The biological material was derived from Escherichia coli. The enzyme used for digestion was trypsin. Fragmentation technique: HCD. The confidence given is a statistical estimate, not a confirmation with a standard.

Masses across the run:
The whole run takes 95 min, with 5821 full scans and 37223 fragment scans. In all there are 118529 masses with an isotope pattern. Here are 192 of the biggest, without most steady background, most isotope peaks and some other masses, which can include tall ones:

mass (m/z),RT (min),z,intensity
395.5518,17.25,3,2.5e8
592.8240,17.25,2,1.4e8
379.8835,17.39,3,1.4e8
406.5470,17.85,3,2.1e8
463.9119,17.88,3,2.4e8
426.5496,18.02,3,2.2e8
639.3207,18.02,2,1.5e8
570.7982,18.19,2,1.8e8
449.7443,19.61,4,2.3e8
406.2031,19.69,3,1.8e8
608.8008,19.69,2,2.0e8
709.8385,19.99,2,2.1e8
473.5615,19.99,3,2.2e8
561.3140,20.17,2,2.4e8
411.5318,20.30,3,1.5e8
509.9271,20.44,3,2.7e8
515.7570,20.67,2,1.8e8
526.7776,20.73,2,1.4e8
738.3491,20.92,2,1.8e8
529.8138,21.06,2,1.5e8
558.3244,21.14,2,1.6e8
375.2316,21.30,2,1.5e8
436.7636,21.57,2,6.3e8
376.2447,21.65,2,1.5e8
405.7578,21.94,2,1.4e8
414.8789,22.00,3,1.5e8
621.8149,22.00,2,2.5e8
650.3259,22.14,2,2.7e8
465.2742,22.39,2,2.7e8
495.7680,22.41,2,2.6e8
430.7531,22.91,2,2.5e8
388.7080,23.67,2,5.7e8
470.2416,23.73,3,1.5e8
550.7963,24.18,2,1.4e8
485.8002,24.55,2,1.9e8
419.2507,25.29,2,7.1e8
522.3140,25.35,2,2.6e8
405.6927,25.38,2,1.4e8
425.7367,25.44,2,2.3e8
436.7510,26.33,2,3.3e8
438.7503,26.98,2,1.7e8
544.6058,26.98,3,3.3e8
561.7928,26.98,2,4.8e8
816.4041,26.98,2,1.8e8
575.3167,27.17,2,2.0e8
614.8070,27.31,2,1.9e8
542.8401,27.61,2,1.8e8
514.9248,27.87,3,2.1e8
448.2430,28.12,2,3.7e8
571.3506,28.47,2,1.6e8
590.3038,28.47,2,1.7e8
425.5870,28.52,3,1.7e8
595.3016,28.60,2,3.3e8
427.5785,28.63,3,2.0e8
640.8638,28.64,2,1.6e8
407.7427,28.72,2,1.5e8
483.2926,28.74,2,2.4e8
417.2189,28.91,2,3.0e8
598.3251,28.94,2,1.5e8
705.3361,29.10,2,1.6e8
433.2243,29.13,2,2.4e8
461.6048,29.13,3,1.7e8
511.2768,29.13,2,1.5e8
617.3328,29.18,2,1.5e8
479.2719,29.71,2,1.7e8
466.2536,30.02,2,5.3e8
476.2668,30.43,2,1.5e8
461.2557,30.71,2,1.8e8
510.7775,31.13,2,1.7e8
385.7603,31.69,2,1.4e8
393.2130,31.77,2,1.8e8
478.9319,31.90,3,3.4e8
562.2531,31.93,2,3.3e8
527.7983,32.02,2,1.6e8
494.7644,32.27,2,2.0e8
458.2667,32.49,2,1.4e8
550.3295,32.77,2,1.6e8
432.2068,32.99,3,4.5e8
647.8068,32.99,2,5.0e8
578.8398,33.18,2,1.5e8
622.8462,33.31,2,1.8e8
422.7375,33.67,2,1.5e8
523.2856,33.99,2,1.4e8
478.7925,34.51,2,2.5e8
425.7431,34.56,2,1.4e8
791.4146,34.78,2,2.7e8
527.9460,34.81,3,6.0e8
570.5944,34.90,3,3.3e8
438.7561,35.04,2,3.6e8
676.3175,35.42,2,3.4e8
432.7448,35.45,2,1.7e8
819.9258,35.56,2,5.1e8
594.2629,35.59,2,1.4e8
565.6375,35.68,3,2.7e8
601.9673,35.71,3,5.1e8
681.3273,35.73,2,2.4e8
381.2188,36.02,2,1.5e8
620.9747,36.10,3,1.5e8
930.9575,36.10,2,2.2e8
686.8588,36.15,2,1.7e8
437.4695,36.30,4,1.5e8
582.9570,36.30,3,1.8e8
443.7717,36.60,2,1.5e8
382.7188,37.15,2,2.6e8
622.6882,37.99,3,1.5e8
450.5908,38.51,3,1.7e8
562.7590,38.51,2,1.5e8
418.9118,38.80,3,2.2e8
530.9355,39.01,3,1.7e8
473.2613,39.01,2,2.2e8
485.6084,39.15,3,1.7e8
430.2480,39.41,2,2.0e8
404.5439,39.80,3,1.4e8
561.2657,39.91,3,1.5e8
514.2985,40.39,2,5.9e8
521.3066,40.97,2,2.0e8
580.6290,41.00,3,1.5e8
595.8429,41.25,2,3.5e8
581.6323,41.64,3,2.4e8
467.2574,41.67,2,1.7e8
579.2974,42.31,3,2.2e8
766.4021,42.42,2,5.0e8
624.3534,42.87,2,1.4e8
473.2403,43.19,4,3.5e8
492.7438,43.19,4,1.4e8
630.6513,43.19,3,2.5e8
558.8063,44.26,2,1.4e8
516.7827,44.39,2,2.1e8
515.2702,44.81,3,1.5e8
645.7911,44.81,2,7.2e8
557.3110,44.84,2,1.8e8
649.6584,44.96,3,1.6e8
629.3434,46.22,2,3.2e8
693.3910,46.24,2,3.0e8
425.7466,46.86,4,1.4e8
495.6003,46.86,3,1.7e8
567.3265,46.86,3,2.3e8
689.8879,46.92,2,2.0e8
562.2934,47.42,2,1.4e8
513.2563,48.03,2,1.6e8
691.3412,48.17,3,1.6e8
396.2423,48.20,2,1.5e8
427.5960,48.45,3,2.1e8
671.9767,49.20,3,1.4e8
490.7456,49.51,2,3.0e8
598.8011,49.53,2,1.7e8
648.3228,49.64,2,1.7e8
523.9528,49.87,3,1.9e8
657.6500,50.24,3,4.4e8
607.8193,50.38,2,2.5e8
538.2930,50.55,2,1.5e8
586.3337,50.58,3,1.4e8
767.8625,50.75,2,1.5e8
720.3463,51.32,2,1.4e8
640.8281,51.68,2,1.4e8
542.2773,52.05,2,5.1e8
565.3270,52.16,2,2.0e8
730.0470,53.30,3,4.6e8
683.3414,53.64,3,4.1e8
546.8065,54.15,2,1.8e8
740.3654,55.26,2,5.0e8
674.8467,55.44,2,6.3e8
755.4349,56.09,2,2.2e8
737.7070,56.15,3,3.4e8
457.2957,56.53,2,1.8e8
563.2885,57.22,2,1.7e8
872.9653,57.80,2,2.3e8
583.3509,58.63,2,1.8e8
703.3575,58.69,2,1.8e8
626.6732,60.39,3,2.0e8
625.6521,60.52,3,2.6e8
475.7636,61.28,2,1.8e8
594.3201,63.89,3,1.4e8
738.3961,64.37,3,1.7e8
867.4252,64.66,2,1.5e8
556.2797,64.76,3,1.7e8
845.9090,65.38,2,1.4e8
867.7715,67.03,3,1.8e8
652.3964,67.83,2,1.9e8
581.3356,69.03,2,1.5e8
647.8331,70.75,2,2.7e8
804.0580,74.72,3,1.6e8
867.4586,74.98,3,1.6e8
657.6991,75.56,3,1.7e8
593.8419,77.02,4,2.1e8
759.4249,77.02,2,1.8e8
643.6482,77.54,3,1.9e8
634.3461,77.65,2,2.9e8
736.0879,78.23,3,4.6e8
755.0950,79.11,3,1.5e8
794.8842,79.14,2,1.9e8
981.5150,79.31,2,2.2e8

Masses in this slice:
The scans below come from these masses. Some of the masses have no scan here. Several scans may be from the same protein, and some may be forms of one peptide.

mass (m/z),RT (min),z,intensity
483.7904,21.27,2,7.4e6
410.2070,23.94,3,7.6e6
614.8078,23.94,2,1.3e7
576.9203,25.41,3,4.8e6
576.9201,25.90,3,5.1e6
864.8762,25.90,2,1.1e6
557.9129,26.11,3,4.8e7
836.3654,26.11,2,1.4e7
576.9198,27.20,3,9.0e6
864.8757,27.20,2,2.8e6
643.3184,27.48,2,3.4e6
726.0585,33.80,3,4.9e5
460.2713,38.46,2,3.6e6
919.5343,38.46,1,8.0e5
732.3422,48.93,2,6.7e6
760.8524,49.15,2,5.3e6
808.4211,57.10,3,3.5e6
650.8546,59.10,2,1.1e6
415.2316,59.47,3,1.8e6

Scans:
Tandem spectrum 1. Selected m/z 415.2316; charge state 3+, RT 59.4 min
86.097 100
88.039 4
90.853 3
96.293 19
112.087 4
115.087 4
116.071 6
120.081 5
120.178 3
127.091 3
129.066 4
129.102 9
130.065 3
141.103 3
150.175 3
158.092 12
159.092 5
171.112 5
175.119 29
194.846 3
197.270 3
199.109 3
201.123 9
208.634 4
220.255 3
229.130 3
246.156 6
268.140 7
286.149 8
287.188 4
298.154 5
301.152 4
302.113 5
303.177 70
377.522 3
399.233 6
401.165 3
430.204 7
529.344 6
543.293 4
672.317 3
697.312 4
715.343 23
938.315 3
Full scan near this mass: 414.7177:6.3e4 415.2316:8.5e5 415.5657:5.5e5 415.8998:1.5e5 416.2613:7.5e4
Peak identities:
- 86.097: imm(L/I)
- 88.039: imm(D)
- 112.087: imm(R-NH3)
- 129.066: internal-GA
- 158.092: b2(2+)
- 159.092: imm(W)
- 171.112: internal-LG
- 175.119: y1
- 208.634: y4(2+)
- 229.130: y2-NH3
- 246.156: y2
- 286.149: y3-NH3
- 287.188: a2
- 298.154: b2-NH3
- 302.113: internal-WD
- 303.177: y3
- 399.233: y4-NH3
- 401.165: internal-DLGD
- 430.204: b3
- 529.344: y5
- 543.293: b4
- 715.343: b6
Candidates, best first:
  KWDLGDIIGAR, high, 99%
Source protein: Lysine--tRNA ligase, heat inducible (lysU, P0A8N6)

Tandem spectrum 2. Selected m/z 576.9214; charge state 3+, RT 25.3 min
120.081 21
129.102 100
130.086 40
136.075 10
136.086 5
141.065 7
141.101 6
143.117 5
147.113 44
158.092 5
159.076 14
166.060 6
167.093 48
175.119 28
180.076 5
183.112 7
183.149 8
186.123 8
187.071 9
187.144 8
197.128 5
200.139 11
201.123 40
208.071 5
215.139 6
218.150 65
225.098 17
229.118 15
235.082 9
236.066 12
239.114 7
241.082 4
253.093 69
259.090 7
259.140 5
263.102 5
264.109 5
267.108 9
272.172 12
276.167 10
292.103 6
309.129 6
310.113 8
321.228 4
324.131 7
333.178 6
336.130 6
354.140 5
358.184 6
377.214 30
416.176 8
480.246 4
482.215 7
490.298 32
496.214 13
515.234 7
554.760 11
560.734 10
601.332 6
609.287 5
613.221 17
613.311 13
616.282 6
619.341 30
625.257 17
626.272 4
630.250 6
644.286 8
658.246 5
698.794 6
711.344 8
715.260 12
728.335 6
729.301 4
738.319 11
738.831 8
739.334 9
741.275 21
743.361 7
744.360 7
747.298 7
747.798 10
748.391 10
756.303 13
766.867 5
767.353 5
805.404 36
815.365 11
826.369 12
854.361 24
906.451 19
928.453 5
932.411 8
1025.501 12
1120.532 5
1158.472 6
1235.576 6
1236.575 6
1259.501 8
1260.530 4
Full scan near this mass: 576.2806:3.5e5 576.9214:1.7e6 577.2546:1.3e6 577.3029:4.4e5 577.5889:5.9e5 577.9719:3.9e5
Peak identities:
- 120.081: imm(F)
- 129.102: y1-H2O
- 130.086: y1-NH3
- 147.113: y1
- 159.076: internal-DA-CO
- 167.093: y3(2+)
- 187.071: internal-DA
- 200.139: y2-H2O
- 201.123: y2-NH3
- 218.150: y2
- 225.098: a2
- 235.082: b2-H2O
- 239.114: internal-HT
- 241.082: internal-EE-H2O
- 253.093: b2
- 259.090: internal-EE
- 263.102: internal-FD
- 267.108: internal-HE
- 333.178: y3
- 336.130: b3-H2O
- 354.140: b3
- 480.246: y4
- 496.214: b8(2+)
- 560.734: b9(2+)
- 609.287: y5
- 613.221: b5
- 625.257: b10(2+)
- 698.794: b11(2+)
- 738.831: y12(2+)
- 739.334: y12(2+) iso1
- 741.275: b6
- 747.298: b12-H2O(2+)
- 747.798: b12-NH3(2+)
- 756.303: b12(2+)
- 826.369: a7
- 854.361: b7
Candidates, best first:
  DHTSD[Carbamidomethyl]QLHEEFDAK, medium, 65%
Source protein: Lysine--tRNA ligase, heat inducible (lysU, P0A8N6), if the peptide is right

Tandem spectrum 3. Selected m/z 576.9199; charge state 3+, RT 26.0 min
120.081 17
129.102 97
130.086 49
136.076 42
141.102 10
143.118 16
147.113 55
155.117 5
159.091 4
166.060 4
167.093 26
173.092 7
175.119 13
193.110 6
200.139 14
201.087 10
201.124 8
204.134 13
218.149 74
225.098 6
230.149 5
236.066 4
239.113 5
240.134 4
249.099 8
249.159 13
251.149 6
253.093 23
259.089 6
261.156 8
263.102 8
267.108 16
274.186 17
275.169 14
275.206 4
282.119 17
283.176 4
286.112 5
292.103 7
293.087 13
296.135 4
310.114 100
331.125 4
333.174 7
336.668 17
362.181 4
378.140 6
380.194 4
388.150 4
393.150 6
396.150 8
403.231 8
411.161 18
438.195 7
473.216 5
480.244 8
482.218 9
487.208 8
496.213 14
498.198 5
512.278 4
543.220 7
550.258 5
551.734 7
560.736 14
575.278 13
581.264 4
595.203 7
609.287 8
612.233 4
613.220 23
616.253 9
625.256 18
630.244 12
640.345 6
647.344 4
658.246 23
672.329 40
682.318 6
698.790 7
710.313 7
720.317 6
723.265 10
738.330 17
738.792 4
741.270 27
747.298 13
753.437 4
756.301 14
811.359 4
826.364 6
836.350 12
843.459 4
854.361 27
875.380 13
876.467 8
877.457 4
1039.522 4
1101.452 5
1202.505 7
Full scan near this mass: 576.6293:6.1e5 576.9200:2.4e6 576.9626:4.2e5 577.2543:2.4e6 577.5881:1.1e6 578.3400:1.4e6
Peak identities:
- 120.081: imm(F)
- 129.102: y1-H2O
- 130.086: y1-NH3
- 147.113: y1
- 167.093: y3(2+)
- 200.139: y2-H2O
- 201.124: y2-NH3
- 218.149: y2
- 239.113: internal-HT
- 249.099: internal-HE-H2O
- 251.149: internal-LH
- 263.102: internal-FD
- 267.108: internal-HE
- 282.119: a2
- 292.103: b2-H2O
- 310.114: b2
- 331.125: internal-SDQ
- 333.174: y3
- 362.181: internal-LHE-H2O
- 378.140: internal-HEE-H2O
- 380.194: internal-LHE
- 393.150: b3-H2O
- 396.150: internal-HEE
- 411.161: b3
- 438.195: y7(2+)
- 480.244: y4
- 487.208: b8-H2O(2+)
- 496.213: b8(2+)
- 498.198: b4
- 543.220: internal-HEEF
- 550.258: y9-NH3(2+)
- 551.734: b9-H2O(2+)
- 560.736: b9(2+)
- 595.203: b5-H2O
- 609.287: y5
- 613.220: b5
- 616.253: b10-H2O(2+)
- 625.256: b10(2+)
- 698.790: b11(2+)
- 720.317: y6-H2O
- 723.265: b6-H2O
- 738.330: y6
- 747.298: b12-H2O(2+)
- 756.301: b12(2+)
- 826.364: a7
- 836.350: b7-H2O
- 854.361: b7
- 875.380: y7
Candidates, best first:
  [Carbamidomethyl]-DHTSDQLHEEFDAK, low, 45%
  DH[Carbamidomethyl]TSDQLHEEFDAK, very low, 30%
Source protein: Lysine--tRNA ligase, heat inducible (lysU, P0A8N6), if the peptide is right

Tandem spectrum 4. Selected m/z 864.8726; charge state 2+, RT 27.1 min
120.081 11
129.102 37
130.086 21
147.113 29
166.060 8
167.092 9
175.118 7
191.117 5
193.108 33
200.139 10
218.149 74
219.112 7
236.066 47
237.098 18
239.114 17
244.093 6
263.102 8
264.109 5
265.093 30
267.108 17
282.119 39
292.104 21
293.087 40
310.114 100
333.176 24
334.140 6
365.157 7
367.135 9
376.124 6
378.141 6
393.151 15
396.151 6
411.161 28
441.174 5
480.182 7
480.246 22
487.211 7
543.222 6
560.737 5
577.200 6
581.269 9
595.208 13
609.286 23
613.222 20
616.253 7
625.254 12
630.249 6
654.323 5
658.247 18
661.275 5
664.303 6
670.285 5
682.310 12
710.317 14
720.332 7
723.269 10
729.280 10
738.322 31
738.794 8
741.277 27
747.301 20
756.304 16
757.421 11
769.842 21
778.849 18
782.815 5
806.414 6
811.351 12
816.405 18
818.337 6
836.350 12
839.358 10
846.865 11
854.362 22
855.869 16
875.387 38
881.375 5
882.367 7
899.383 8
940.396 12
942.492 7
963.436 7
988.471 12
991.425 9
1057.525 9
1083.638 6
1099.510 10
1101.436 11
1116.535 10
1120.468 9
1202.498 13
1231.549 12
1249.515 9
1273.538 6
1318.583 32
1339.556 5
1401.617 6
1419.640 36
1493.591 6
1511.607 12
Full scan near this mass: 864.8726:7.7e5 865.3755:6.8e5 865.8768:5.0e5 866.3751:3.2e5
Peak identities:
- 120.081: imm(F)
- 129.102: y1-H2O
- 130.086: y1-NH3
- 147.113: y1
- 200.139: y2-H2O
- 218.149: y2
- 239.114: internal-HT
- 244.093: internal-DQ
- 263.102: internal-FD
- 267.108: internal-HE
- 282.119: a2
- 292.104: b2-H2O
- 310.114: b2
- 333.176: y3
- 334.140: internal-FDA
- 378.141: internal-HEE-H2O
- 393.151: b3-H2O
- 396.151: internal-HEE
- 411.161: b3
- 441.174: internal-HTSD
- 480.182: b4-H2O
- 480.246: y4
- 487.211: b8-H2O(2+)
- 543.222: internal-HEEF
- 560.737: b9(2+)
- 595.208: b5-H2O
- 609.286: y5
- 613.222: b5
- 616.253: b10-H2O(2+)
- 625.254: b10(2+)
- 710.317: y12(2+)
- 723.269: b6-H2O
- 738.322: y6
- 741.277: b6
- 747.301: b12-H2O(2+)
- 756.304: b12(2+)
- 769.842: y13-H2O(2+)
- 778.849: y13(2+)
- 782.815: b13-H2O(2+)
- 836.350: b7-H2O
- 854.362: b7
- 855.869: p-H2O(2+)
- 875.387: y7
- 988.471: y8
- 991.425: b8
- 1099.510: y9-NH3
- 1116.535: y9
- 1120.468: b9
- 1231.549: y10
- 1249.515: b10
- 1318.583: y11
- 1401.617: y12-H2O
- 1419.640: y12
- 1493.591: b12-H2O
- 1511.607: b12
Candidates, best first:
  [Carbamidomethyl]-DHTSDQLHEEFDAK, medium, 70%
  D[Carbamidomethyl]HTSDQLHEEFDAK, very low, 10%
  DH[Carbamidomethyl]TSDQLHEEFDAK, very low, 10%
Source protein: Lysine--tRNA ligase, heat inducible (lysU, P0A8N6)

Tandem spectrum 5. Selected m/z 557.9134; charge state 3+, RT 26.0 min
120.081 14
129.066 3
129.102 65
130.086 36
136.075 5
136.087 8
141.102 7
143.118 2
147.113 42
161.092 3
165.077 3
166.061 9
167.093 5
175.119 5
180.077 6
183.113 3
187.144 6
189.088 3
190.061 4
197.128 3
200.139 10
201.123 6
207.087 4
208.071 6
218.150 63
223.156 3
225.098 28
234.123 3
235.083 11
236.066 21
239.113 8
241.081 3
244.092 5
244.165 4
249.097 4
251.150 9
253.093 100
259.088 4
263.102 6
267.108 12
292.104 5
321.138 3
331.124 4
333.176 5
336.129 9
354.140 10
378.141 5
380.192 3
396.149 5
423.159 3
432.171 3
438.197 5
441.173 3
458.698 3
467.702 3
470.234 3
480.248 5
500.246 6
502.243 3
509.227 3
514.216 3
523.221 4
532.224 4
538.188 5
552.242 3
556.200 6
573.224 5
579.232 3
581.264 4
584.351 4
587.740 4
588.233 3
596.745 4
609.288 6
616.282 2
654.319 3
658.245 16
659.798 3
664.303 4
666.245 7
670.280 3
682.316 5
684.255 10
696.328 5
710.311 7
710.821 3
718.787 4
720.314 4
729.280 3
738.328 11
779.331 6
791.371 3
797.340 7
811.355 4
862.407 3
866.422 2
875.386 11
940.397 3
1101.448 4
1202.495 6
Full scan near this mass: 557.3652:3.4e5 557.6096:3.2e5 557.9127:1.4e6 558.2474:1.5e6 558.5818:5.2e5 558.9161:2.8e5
Peak identities:
- 120.081: imm(F)
- 129.102: y1-H2O
- 130.086: y1-NH3
- 147.113: y1
- 161.092: internal-TS-CO
- 167.093: y3(2+)
- 189.088: internal-TS
- 200.139: y2-H2O
- 201.123: y2-NH3
- 218.150: y2
- 223.156: internal-LH-CO
- 225.098: a2
- 235.083: b2-H2O
- 239.113: internal-HT
- 244.092: internal-DQ
- 249.097: internal-HE-H2O
- 251.150: internal-LH
- 253.093: b2
- 263.102: internal-FD
- 267.108: internal-HE
- 331.124: internal-SDQ
- 333.176: y3
- 336.129: b3-H2O
- 354.140: b3
- 378.141: internal-HEE-H2O
- 380.192: internal-LHE
- 396.149: internal-HEE
- 423.159: b4-H2O
- 432.171: internal-TSDQ
- 438.197: y7(2+)
- 441.173: b4
- 458.698: b8-H2O(2+)
- 467.702: b8(2+)
- 480.248: y4
- 523.221: b9-H2O(2+)
- 532.224: b9(2+)
- 538.188: b5-H2O
- 552.242: p-NH3(3+)
- 556.200: b5
- 587.740: b10-H2O(2+)
- 588.233: b10-NH3(2+)
- 596.745: b10(2+)
- 609.288: y5
- 616.282: y10(2+)
- 659.798: y11(2+)
- 666.245: b6-H2O
- 670.280: b11(2+)
- 684.255: b6
- 718.787: b12-H2O(2+)
- 720.314: y6-H2O
- 738.328: y6
- 779.331: b7-H2O
- 797.340: b7
- 875.386: y7
Candidates, best first:
  DHTSDQLHEEFDAK, high, 99%
Source protein: Lysine--tRNA ligase, heat inducible (lysU, P0A8N6)

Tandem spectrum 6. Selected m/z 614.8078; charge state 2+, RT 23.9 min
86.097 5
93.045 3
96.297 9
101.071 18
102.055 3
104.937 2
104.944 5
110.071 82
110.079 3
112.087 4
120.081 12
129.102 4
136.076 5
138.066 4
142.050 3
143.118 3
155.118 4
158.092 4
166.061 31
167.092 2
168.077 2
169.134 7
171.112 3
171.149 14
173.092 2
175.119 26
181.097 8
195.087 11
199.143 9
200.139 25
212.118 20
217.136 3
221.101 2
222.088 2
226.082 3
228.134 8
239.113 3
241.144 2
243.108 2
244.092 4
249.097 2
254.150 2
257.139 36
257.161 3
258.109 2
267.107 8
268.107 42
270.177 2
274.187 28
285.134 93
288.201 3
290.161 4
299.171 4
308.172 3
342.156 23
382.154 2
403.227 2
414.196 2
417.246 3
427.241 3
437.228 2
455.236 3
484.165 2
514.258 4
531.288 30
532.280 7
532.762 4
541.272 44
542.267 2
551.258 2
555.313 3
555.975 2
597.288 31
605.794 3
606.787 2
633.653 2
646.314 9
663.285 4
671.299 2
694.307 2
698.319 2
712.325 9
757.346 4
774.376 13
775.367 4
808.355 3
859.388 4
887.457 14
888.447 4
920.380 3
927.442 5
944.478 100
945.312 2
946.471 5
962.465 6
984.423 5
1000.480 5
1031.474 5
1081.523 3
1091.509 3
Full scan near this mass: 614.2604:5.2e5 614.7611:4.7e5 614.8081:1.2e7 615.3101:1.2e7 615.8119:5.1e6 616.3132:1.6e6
Peak identities:
- 86.097: imm(L/I)
- 101.071: imm(Q)
- 102.055: imm(E)
- 110.071: imm(H)
- 112.087: imm(R-NH3)
- 120.081: imm(F)
- 143.118: internal-GL-CO
- 158.092: y1-NH3
- 167.092: internal-HG-CO
- 171.112: internal-GL
- 175.119: y1
- 195.087: internal-HG
- 244.092: internal-QD
- 257.139: a2
- 257.161: y2-NH3
- 258.109: internal-QE
- 274.187: y2
- 285.134: b2
- 299.171: internal-GLQ
- 308.172: internal-HGL
- 342.156: b3
- 403.227: y3
- 414.196: internal-GLQD
- 427.241: a4
- 437.228: b4-H2O
- 455.236: b4
- 514.258: y4-NH3
- 531.288: y4
- 532.762: y9-NH3(2+)
- 541.272: y9(2+)
- 605.794: p-H2O(2+)
- 646.314: y5
- 698.319: b6
- 757.346: y6-NH3
- 774.376: y6
- 887.457: y7
- 944.478: y8
Candidates, best first:
  FHGLQDQEVR, high, 99%
Source protein: Lysine--tRNA ligase, heat inducible (lysU, P0A8N6)

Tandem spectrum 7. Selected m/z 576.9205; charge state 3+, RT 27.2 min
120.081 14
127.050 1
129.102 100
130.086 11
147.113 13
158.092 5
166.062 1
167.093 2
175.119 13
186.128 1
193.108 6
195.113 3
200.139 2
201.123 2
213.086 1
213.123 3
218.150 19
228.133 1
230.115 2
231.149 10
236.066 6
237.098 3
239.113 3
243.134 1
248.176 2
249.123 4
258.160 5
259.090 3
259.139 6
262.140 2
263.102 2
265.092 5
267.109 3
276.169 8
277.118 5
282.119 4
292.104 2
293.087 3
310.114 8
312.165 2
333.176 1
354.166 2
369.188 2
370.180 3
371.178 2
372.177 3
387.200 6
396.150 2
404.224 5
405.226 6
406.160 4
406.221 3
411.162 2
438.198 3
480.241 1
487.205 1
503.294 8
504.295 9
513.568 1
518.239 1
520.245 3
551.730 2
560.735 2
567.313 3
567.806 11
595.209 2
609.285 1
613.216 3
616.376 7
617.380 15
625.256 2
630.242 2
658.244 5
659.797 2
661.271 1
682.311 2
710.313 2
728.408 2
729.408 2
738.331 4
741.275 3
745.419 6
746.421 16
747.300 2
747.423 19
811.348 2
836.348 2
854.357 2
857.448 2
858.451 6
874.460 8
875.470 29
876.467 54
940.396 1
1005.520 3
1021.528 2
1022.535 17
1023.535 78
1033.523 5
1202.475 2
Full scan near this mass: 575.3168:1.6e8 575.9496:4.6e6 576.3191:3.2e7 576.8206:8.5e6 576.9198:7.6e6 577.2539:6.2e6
Peak identities:
- 120.081: imm(F)
- 129.102: y1-H2O
- 130.086: y1-NH3
- 147.113: y1
- 167.093: y3(2+)
- 200.139: y2-H2O
- 201.123: y2-NH3
- 218.150: y2
- 282.119: a2
- 292.104: b2-H2O
- 310.114: b2
- 333.176: y3
- 411.162: b3
- 438.198: y7(2+)
- 480.241: y4
- 487.205: b8-H2O(2+)
- 551.730: b9-H2O(2+)
- 560.735: b9(2+)
- 595.209: b5-H2O
- 609.285: y5
- 613.216: b5
- 625.256: b10(2+)
- 659.797: y11(2+)
- 710.313: y12(2+)
- 738.331: y6
- 741.275: b6
- 747.300: b12-H2O(2+)
- 836.348: b7-H2O
- 854.357: b7
Candidates, best first:
  [Carbamidomethyl]-DHTSDQLHEEFDAK, low, 50%
  DH[Carbamidomethyl]TSDQLHEEFDAK, very low, 20%
Source protein: Lysine--tRNA ligase, heat inducible (lysU, P0A8N6), if the peptide is right

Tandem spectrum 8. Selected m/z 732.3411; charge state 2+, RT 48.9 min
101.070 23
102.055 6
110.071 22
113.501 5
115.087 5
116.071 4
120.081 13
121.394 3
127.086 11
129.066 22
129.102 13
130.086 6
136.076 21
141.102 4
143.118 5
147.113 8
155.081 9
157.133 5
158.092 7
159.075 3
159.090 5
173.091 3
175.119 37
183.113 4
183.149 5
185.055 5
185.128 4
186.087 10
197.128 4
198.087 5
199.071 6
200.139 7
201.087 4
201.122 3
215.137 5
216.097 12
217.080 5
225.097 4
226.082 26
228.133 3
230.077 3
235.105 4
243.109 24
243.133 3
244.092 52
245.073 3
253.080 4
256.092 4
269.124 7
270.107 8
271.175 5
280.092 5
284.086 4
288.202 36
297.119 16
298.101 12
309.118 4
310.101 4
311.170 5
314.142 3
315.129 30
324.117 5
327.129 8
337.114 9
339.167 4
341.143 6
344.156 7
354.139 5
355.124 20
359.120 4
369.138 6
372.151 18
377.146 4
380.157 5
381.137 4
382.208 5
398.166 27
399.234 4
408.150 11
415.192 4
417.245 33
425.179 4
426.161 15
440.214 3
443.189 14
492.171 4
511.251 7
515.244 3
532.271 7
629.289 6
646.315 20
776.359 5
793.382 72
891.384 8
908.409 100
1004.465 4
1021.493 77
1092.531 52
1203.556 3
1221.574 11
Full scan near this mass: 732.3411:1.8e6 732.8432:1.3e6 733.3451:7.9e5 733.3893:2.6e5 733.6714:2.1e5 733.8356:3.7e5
Peak identities:
- 101.070: a2
- 102.055: imm(E)
- 120.081: imm(F)
- 129.066: b2
- 157.133: internal-AI-CO
- 158.092: y1-NH3
- 173.091: internal-EA-CO
- 175.119: y1
- 185.128: internal-AI
- 186.087: internal-AN
- 201.087: internal-EA
- 215.137: internal-EL-CO
- 216.097: internal-NE-CO
- 225.097: b3-H2O
- 226.082: b3-NH3
- 230.077: internal-ND
- 243.109: b3
- 243.133: internal-EL
- 244.092: internal-NE
- 271.175: y2-NH3
- 288.202: y2
- 297.119: internal-ANE-H2O
- 315.129: internal-ANE
- 344.156: a4
- 354.139: b4-H2O
- 355.124: b4-NH3
- 359.120: internal-NDE
- 372.151: b4
- 377.146: internal-DFN
- 399.234: y3-H2O
- 415.192: a5
- 417.245: y3
- 425.179: b5-H2O
- 426.161: b5-NH3
- 443.189: b5
- 492.171: internal-DFND
- 511.251: y8(2+)
- 515.244: y4-NH3
- 532.271: y4
- 629.289: y5-NH3
- 646.315: y5
- 776.359: y6-NH3
- 793.382: y6
- 891.384: y7-NH3
- 908.409: y7
- 1004.465: y8-NH3
- 1021.493: y8
- 1092.531: y9
- 1203.556: y10-H2O
- 1221.574: y10
Candidates, best first:
  GANEAIDFNDELR, high, 99%
Source protein: Lysine--tRNA ligase, heat inducible (lysU, P0A8N6)

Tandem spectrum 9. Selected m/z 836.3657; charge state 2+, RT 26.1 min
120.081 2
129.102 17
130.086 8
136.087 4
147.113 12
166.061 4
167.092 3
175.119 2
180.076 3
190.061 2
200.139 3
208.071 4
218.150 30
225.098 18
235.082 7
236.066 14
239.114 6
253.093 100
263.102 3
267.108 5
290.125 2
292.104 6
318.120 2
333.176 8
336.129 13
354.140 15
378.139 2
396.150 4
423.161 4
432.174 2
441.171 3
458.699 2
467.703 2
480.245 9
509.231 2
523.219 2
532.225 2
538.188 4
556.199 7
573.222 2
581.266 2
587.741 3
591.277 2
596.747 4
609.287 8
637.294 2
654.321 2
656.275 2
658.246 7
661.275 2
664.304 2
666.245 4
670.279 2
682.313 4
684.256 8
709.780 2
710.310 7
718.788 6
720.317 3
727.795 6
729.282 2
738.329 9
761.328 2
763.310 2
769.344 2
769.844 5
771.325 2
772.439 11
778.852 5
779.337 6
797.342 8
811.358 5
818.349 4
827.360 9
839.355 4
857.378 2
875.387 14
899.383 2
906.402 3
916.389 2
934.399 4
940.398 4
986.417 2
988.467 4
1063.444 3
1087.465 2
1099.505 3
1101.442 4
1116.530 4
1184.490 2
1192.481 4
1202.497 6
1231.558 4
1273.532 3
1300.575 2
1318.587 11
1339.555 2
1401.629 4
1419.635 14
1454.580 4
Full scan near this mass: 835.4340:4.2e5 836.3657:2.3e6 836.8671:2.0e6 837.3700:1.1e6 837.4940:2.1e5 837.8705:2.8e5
Same neutral mass as scan 5, in a different charge state and at about the same time. Recurring here: that scan's b11(2+), y1, y2, y3, y4, y5, y6 and y7.
Peak identities:
- 120.081: imm(F)
- 129.102: y1-H2O
- 130.086: y1-NH3
- 147.113: y1
- 200.139: y2-H2O
- 218.150: y2
- 225.098: a2
- 235.082: b2-H2O
- 239.114: internal-HT
- 253.093: b2
- 263.102: internal-FD
- 267.108: internal-HE
- 333.176: y3
- 336.129: b3-H2O
- 354.140: b3
- 378.139: internal-HEE-H2O
- 396.150: internal-HEE
- 423.161: b4-H2O
- 432.174: internal-TSDQ
- 441.171: b4
- 458.699: b8-H2O(2+)
- 467.703: b8(2+)
- 480.245: y4
- 509.231: internal-LHEE
- 523.219: b9-H2O(2+)
- 532.225: b9(2+)
- 538.188: b5-H2O
- 556.199: b5
- 587.741: b10-H2O(2+)
- 591.277: y5-H2O
- 596.747: b10(2+)
- 609.287: y5
- 661.275: b11-H2O(2+)
- 666.245: b6-H2O
- 670.279: b11(2+)
- 684.256: b6
- 718.788: b12-H2O(2+)
- 720.317: y6-H2O
- 727.795: b12(2+)
- 738.329: y6
- 763.310: b13(2+)
- 769.344: a7
- 769.844: y13-H2O(2+)
- 778.852: y13(2+)
- 779.337: b7-H2O
- 797.342: b7
- 827.360: p-H2O(2+)
- 857.378: y7-H2O
- 875.387: y7
- 906.402: a8
- 916.389: b8-H2O
- 934.399: b8
- 988.467: y8
- 1063.444: b9
- 1099.505: y9-NH3
- 1116.530: y9
- 1192.481: b10
- 1231.558: y10
- 1300.575: y11-H2O
- 1318.587: y11
- 1339.555: b11
- 1401.629: y12-H2O
- 1419.635: y12
- 1454.580: b12
Candidates, best first:
  DHTSDQLHEEFDAK, high, 99%
Source protein: Lysine--tRNA ligase, heat inducible (lysU, P0A8N6)

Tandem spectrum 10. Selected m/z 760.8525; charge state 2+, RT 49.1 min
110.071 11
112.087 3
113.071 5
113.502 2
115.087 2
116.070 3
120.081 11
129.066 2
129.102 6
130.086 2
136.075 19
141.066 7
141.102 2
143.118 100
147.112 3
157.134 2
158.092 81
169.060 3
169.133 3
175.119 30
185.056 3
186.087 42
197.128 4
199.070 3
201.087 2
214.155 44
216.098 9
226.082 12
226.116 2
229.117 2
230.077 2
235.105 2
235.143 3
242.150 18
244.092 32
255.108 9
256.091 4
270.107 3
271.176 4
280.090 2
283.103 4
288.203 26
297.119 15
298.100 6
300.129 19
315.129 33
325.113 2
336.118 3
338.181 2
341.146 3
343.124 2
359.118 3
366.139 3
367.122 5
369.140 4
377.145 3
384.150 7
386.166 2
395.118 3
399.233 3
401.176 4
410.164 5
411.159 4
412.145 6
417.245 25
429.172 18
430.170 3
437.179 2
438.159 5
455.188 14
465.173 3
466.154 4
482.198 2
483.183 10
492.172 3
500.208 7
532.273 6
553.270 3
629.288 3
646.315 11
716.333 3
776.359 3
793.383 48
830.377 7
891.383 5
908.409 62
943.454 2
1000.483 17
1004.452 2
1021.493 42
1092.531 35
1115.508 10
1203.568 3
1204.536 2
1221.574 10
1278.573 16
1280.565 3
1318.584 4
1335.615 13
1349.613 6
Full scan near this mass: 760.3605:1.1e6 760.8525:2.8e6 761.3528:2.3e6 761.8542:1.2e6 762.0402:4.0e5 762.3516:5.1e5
Peak identities:
- 112.087: imm(R-NH3)
- 120.081: imm(F)
- 158.092: a2
- 175.119: y1
- 186.087: b2
- 201.087: internal-EA
- 216.098: internal-NE-CO
- 226.082: internal-NE-H2O
- 229.117: internal-ID
- 230.077: internal-ND
- 244.092: internal-NE
- 271.176: y2-NH3
- 283.103: b3-NH3
- 288.203: y2
- 297.119: internal-ANE-H2O
- 300.129: b3
- 315.129: internal-ANE
- 359.118: internal-NDE
- 377.145: internal-DFN
- 386.166: internal-ANEA
- 399.233: y3-H2O
- 401.176: a4
- 411.159: b4-H2O
- 412.145: b4-NH3
- 417.245: y3
- 429.172: b4
- 482.198: b5-H2O
- 483.183: b5-NH3
- 492.172: internal-DFND
- 500.208: b5
- 532.273: y4
- 629.288: y5-NH3
- 646.315: y5
- 776.359: y6-NH3
- 793.383: y6
- 891.383: y7-NH3
- 908.409: y7
- 1021.493: y8
- 1092.531: y9
- 1203.568: y10-H2O
- 1204.536: y10-NH3
- 1221.574: y10
- 1318.584: y11-NH3
- 1335.615: y11
Candidates, best first:
  [Carbamidomethyl]-GANEAIDFNDELR, low, 50%
Source protein: Lysine--tRNA ligase, heat inducible (lysU, P0A8N6), if the peptide is right

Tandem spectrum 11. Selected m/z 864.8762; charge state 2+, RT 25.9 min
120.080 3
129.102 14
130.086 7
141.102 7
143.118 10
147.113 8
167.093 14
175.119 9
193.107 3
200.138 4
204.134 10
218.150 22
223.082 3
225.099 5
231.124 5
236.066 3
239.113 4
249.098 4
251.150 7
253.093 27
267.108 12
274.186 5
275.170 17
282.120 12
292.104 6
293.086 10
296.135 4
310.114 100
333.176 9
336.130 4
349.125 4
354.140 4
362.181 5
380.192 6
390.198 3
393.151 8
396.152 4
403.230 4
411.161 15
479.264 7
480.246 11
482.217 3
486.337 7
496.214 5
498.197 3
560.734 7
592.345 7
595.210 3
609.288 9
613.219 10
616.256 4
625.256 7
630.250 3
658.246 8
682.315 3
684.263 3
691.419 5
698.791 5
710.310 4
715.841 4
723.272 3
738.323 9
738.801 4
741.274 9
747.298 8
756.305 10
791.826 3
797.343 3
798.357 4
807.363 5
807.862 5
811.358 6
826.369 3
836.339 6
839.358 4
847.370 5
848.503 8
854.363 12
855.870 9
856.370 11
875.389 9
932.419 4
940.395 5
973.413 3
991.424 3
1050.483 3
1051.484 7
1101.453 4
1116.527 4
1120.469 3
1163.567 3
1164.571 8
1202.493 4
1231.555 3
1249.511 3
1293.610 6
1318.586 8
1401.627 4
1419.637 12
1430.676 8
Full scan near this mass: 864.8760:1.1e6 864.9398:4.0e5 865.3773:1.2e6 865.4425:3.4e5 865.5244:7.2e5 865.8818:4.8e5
Compared with scan 5, the neutral mass is about 57.02 Da heavier. Shared peaks include scan 5's y1, y2, y3, y4, y5, y6 and y7. Shifted by that mass: scan 5's b2 to 310.114, b3 to 411.161, b4 to 498.197, b5 to 613.219, b6 to 741.274.
Peak identities:
- 120.080: imm(F)
- 129.102: y1-H2O
- 130.086: y1-NH3
- 147.113: y1
- 200.138: y2-H2O
- 218.150: y2
- 239.113: internal-HE-CO
- 249.098: internal-HE-H2O
- 251.150: internal-LH
- 267.108: internal-HE
- 282.120: a2
- 292.104: b2-H2O
- 296.135: internal-H[Carbamidomethyl]T
- 310.114: b2
- 333.176: y3
- 362.181: internal-LHE-H2O
- 380.192: internal-LHE
- 393.151: b3-H2O
- 396.152: internal-HEE
- 411.161: b3
- 480.246: y4
- 496.214: b8(2+)
- 498.197: b4
- 560.734: b9(2+)
- 595.210: b5-H2O
- 609.288: y5
- 613.219: b5
- 616.256: b10-H2O(2+)
- 625.256: b10(2+)
- 698.791: b11(2+)
- 723.272: b6-H2O
- 738.323: y6
- 741.274: b6
- 747.298: b12-H2O(2+)
- 756.305: b12(2+)
- 791.826: b13(2+)
- 798.357: y13-H2O(2+)
- 807.363: y13(2+)
- 807.862: y13(2+) iso1
- 826.369: a7
- 854.363: b7
- 855.870: p-H2O(2+)
- 856.370: p-NH3(2+)
- 875.389: y7
- 973.413: b8-H2O
- 991.424: b8
- 1116.527: y9
- 1120.469: b9
- 1231.555: y10
- 1249.511: b10
- 1318.586: y11
- 1401.627: y12-H2O
- 1419.637: y12
Candidates, best first:
  DH[Carbamidomethyl]TSDQLHEEFDAK, medium, 70%
Source protein: Lysine--tRNA ligase, heat inducible (lysU, P0A8N6), if the peptide is right

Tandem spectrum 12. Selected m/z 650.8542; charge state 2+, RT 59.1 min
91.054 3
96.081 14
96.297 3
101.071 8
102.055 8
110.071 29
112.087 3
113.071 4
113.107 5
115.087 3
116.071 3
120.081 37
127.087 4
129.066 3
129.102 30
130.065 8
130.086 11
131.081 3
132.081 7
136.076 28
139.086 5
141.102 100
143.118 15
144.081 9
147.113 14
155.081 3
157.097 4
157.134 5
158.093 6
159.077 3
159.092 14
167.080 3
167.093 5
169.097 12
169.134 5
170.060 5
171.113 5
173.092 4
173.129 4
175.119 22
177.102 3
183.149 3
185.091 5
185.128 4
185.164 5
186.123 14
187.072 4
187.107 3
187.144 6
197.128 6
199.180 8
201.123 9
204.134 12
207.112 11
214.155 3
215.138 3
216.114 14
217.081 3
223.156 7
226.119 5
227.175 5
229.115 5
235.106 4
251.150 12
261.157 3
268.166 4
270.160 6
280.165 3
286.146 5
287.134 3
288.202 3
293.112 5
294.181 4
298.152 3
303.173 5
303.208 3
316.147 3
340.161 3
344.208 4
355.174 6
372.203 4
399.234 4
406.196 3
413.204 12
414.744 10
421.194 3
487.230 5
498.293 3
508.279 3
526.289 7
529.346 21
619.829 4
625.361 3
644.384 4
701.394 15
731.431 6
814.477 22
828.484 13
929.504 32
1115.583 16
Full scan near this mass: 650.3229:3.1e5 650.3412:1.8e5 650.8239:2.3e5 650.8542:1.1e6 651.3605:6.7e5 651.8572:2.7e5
Relative to scan 1, this peptide measures about 57.02 Da heavier. Shared peaks include scan 1's y1, y3 and y5. Shifted by that mass: that scan's b3 to 487.230.
Peak identities:
- 112.087: imm(R-NH3)
- 158.093: y1-NH3
- 159.092: imm(W)
- 175.119: y1
- 186.123: b1
- 303.173: y3
- 344.208: a2
- 355.174: b2-NH3
- 372.203: b2
- 399.234: y4-NH3
- 487.230: b3
- 529.346: y5
- 701.394: y7
- 814.477: y8
- 929.504: y9
- 1115.583: y10
Candidates, best first:
  [Carbamidomethyl]-KWDLGDIIGAR, medium, 75%
  K[Carbamidomethyl]WDLGDIIGAR, very low, 15%
Source protein: Lysine--tRNA ligase, heat inducible (lysU, P0A8N6)

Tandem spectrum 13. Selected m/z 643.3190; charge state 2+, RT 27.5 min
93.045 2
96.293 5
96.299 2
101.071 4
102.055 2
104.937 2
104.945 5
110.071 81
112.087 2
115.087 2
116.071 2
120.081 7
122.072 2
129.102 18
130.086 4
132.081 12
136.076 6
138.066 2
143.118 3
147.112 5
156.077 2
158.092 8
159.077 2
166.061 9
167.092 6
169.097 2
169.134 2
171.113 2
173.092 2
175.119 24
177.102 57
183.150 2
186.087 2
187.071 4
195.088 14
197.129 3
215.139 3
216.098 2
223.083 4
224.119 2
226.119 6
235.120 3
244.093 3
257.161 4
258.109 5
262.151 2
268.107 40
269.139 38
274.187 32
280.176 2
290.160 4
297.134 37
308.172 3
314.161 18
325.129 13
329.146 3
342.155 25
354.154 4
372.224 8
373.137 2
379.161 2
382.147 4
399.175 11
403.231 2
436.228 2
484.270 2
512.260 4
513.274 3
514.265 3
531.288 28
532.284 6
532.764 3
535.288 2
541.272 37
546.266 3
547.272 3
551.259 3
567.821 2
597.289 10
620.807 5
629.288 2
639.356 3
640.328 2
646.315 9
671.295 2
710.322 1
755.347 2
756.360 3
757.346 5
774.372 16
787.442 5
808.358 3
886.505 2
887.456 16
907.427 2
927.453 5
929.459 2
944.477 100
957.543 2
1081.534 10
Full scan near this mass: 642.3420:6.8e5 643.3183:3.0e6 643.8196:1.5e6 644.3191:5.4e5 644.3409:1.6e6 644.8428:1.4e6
Against scan 6, the neutral mass is about 57.02 Da heavier. The peaks in common include that scan's y2, y3, y4, y5, y6, y7, y8 and y9(2+). Shifted by that mass: scan 6's b2 to 342.155, b3 to 399.175, b4 to 512.260, b6 to 755.347.
Peak identities:
- 101.071: imm(Q)
- 102.055: imm(E)
- 110.071: imm(H)
- 112.087: imm(R-NH3)
- 120.081: imm(F)
- 143.118: internal-GL-CO
- 158.092: y1-NH3
- 167.092: internal-HG-CO
- 171.113: internal-GL
- 175.119: y1
- 177.102: a1
- 195.088: internal-HG
- 216.098: internal-QD-CO
- 244.093: internal-QD
- 257.161: y2-NH3
- 258.109: internal-QE
- 274.187: y2
- 308.172: internal-HGL
- 314.161: a2
- 342.155: b2
- 373.137: internal-DQE
- 399.175: b3
- 403.231: y3
- 436.228: internal-HGLQ
- 512.260: b4
- 513.274: y4-H2O
- 514.265: y4-NH3
- 531.288: y4
- 532.764: y9-NH3(2+)
- 541.272: y9(2+)
- 629.288: y5-NH3
- 646.315: y5
- 755.347: b6
- 756.360: y6-H2O
- 757.346: y6-NH3
- 774.372: y6
- 887.456: y7
- 927.453: y8-NH3
- 944.477: y8
- 1081.534: y9
Candidates, best first:
  [Carbamidomethyl]-FHGLQDQEVR, fairly high, 85%
Source protein: Lysine--tRNA ligase, heat inducible (lysU, P0A8N6)

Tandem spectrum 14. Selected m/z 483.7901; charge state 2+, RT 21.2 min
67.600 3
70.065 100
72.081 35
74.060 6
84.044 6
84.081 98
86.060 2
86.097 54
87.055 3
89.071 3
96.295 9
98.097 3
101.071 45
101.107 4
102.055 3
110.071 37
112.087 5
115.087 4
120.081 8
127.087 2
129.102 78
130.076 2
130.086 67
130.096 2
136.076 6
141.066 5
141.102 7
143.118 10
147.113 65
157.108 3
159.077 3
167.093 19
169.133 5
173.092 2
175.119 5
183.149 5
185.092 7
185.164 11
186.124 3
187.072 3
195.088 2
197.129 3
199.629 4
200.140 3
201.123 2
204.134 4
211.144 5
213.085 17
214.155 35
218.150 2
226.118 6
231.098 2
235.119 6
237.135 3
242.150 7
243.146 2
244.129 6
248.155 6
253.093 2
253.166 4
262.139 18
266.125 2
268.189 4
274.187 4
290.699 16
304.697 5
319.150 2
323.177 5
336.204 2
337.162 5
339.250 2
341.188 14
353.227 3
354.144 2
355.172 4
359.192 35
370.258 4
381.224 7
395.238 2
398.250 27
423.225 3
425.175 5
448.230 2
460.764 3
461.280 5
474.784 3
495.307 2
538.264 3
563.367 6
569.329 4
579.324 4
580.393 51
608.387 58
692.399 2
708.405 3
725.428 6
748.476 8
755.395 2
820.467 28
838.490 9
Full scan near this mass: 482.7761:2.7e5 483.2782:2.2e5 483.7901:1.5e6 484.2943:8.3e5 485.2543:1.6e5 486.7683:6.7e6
Peak identities:
- 70.065: imm(P)
- 84.081: imm(K-NH3)
- 86.097: imm(L/I)
- 101.071: a1
- 101.107: imm(K)
- 112.087: imm(R-NH3)
- 129.102: y1-H2O
- 130.086: y1-NH3
- 147.113: y1
- 183.149: internal-PL-CO
- 185.092: internal-PD-CO
- 211.144: internal-PL
- 213.085: internal-PD
- 214.155: a2
- 242.150: b2
- 244.129: y2-H2O
- 248.155: b4(2+)
- 262.139: y2
- 304.697: b5(2+)
- 353.227: b6(2+)
- 359.192: y3
- 370.258: a3
- 381.224: b3-NH3
- 398.250: b3
- 423.225: internal-PLPD
- 474.784: p-H2O(2+)
- 495.307: b4
- 569.329: y5
- 580.393: a5
- 608.387: b5
- 708.405: y6-NH3
- 725.428: y6
- 820.467: b7
Candidates, best first:
  [Carbamidomethyl]-ALRPLPDK, medium, 70%
Source protein: Lysine--tRNA ligase, heat inducible (lysU, P0A8N6) (or a close relative), if the peptide is right

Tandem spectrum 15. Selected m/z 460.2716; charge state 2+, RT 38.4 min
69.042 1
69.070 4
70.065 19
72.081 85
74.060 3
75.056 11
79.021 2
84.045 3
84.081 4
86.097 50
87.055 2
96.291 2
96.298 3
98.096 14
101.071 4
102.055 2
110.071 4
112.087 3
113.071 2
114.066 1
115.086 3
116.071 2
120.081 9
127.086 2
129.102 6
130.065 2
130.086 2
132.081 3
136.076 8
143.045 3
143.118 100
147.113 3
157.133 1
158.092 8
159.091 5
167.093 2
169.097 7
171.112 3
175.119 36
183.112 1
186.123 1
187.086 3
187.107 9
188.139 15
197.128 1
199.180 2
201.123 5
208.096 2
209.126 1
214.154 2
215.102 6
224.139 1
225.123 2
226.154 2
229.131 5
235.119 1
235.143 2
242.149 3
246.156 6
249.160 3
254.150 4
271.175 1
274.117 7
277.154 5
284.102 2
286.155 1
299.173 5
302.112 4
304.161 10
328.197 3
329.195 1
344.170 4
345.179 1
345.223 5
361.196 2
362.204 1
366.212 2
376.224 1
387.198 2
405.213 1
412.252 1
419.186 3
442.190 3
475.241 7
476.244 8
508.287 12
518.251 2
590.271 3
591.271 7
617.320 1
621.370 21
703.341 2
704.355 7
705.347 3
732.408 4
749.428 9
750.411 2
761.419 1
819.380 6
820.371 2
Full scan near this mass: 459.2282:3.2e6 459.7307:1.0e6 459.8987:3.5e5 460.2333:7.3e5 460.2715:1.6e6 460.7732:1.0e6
Peak identities:
- 72.081: imm(V)
- 84.045: imm(Q-NH3)
- 86.097: imm(L/I)
- 101.071: imm(Q)
- 112.087: imm(R-NH3)
- 136.076: imm(Y)
- 143.118: a1
- 158.092: y1-NH3
- 171.112: b1
- 175.119: y1
- 214.154: internal-QL-CO
- 229.131: y2-NH3
- 242.149: internal-QL
- 246.156: y2
- 249.160: internal-LY-CO
- 271.175: a2
- 277.154: internal-LY
- 299.173: b2
- 328.197: y3-NH3
- 345.223: y3
- 376.224: internal-LYV
- 405.213: internal-QLY
- 412.252: b3
- 508.287: y4
- 621.370: y5
- 732.408: y6-NH3
- 749.428: y6
Candidates, best first:
  [Carbamidomethyl]-IQLYVAR, fairly high, 90%
Source protein: Lysine--tRNA ligase, heat inducible (lysU, P0A8N6) (or a close relative)

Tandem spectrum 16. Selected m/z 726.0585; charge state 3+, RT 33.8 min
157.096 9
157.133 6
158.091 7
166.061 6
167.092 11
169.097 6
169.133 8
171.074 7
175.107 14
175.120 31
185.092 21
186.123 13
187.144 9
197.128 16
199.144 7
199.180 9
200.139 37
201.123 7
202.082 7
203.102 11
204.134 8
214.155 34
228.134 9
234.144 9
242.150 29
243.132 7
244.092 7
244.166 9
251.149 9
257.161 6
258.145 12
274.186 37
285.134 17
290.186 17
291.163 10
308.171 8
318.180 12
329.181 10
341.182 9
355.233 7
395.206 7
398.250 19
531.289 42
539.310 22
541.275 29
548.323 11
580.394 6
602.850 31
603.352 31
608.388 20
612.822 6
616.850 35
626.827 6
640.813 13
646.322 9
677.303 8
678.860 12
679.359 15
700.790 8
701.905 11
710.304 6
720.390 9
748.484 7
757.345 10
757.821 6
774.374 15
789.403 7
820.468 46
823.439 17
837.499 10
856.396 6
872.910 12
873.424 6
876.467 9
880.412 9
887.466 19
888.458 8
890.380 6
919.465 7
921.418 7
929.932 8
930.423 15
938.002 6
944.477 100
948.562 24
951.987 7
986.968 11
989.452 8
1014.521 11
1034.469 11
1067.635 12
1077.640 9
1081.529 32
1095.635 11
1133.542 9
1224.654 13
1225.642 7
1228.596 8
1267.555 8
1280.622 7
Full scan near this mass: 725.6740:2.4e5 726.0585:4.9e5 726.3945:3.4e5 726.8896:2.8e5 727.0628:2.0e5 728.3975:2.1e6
Relative to scan 13, the neutral mass is about 890.53 Da heavier. The peaks in common include scan 13's y2, y4, y5, y6, y7, y8, y9 and y9(2+).
Peak identities:
- 158.091: y1-NH3
- 175.120: y1
- 214.155: a2
- 242.150: b2
- 244.092: internal-QD
- 257.161: y2-NH3
- 274.186: y2
- 285.134: internal-FH
- 308.171: internal-HGL
- 341.182: internal-PDK
- 398.250: b3
- 531.289: y4
- 539.310: b9-H2O(2+)
- 541.275: y9(2+)
- 548.323: b9(2+)
- 580.394: a5
- 608.388: b5
- 616.850: b10(2+)
- 646.322: y5
- 678.860: y11(2+)
- 679.359: y11(2+) iso1
- 701.905: b12(2+)
- 720.390: p-NH3(3+)
- 757.345: y6-NH3
- 774.374: y6
- 820.468: b7
- 823.439: b14(2+)
- 887.466: y7
- 944.477: y8
- 948.562: b8
- 951.987: b16(2+)
- 1067.635: a9
- 1077.640: b9-H2O
- 1081.529: y9
- 1095.635: b9
- 1228.596: y10
Candidates, best first:
  [Carbamidomethyl]-ALRPLPDKFHGLQDQEVR, medium, 70%
Source protein: Lysine--tRNA ligase, heat inducible (lysU, P0A8N6), if the peptide is right

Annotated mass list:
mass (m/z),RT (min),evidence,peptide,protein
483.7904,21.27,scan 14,[Carbamidomethyl]-ALRPLPDK (uncertain),"lysU (or a close relative), if the peptide is right"
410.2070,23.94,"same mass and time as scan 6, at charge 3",FHGLQDQEVR,lysU
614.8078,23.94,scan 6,FHGLQDQEVR,lysU
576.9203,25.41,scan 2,DHTSD[Carbamidomethyl]QLHEEFDAK (uncertain),"lysU, if the peptide is right"
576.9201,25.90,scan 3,[Carbamidomethyl]-DHTSDQLHEEFDAK (only a guess),"lysU, if the peptide is right"
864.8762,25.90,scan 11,DH[Carbamidomethyl]TSDQLHEEFDAK (uncertain),"lysU, if the peptide is right"
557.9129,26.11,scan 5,DHTSDQLHEEFDAK,lysU
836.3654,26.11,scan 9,DHTSDQLHEEFDAK,lysU
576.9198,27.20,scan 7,[Carbamidomethyl]-DHTSDQLHEEFDAK (only a guess),"lysU, if the peptide is right"
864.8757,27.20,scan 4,[Carbamidomethyl]-DHTSDQLHEEFDAK (site uncertain),lysU
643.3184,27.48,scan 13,[Carbamidomethyl]-FHGLQDQEVR,lysU
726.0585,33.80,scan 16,[Carbamidomethyl]-ALRPLPDKFHGLQDQEVR (uncertain),"lysU, if the peptide is right"
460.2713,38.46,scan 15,[Carbamidomethyl]-IQLYVAR,lysU (or a close relative)
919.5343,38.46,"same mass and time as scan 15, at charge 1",[Carbamidomethyl]-IQLYVAR,lysU (or a close relative)
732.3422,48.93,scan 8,GANEAIDFNDELR,lysU
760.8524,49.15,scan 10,[Carbamidomethyl]-GANEAIDFNDELR (only a guess),"lysU, if the peptide is right"
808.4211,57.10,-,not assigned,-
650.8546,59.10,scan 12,[Carbamidomethyl]-KWDLGDIIGAR (site uncertain),lysU
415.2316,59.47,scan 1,KWDLGDIIGAR,lysU

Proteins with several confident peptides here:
- Scans 1, 4, 5, 6, 8, 9, 12, 13 and 15: 5 peptides of Lysine--tRNA ligase, heat inducible (lysU, P0A8N6). These scans cover residues 8-20, 43-56, 95-101, 115-125 and 157-166 of its 505 residues. 1 of the peptides could also come from a close relative. Scans 2, 3, 7, 10, 11, 14 and 16 may belong here too.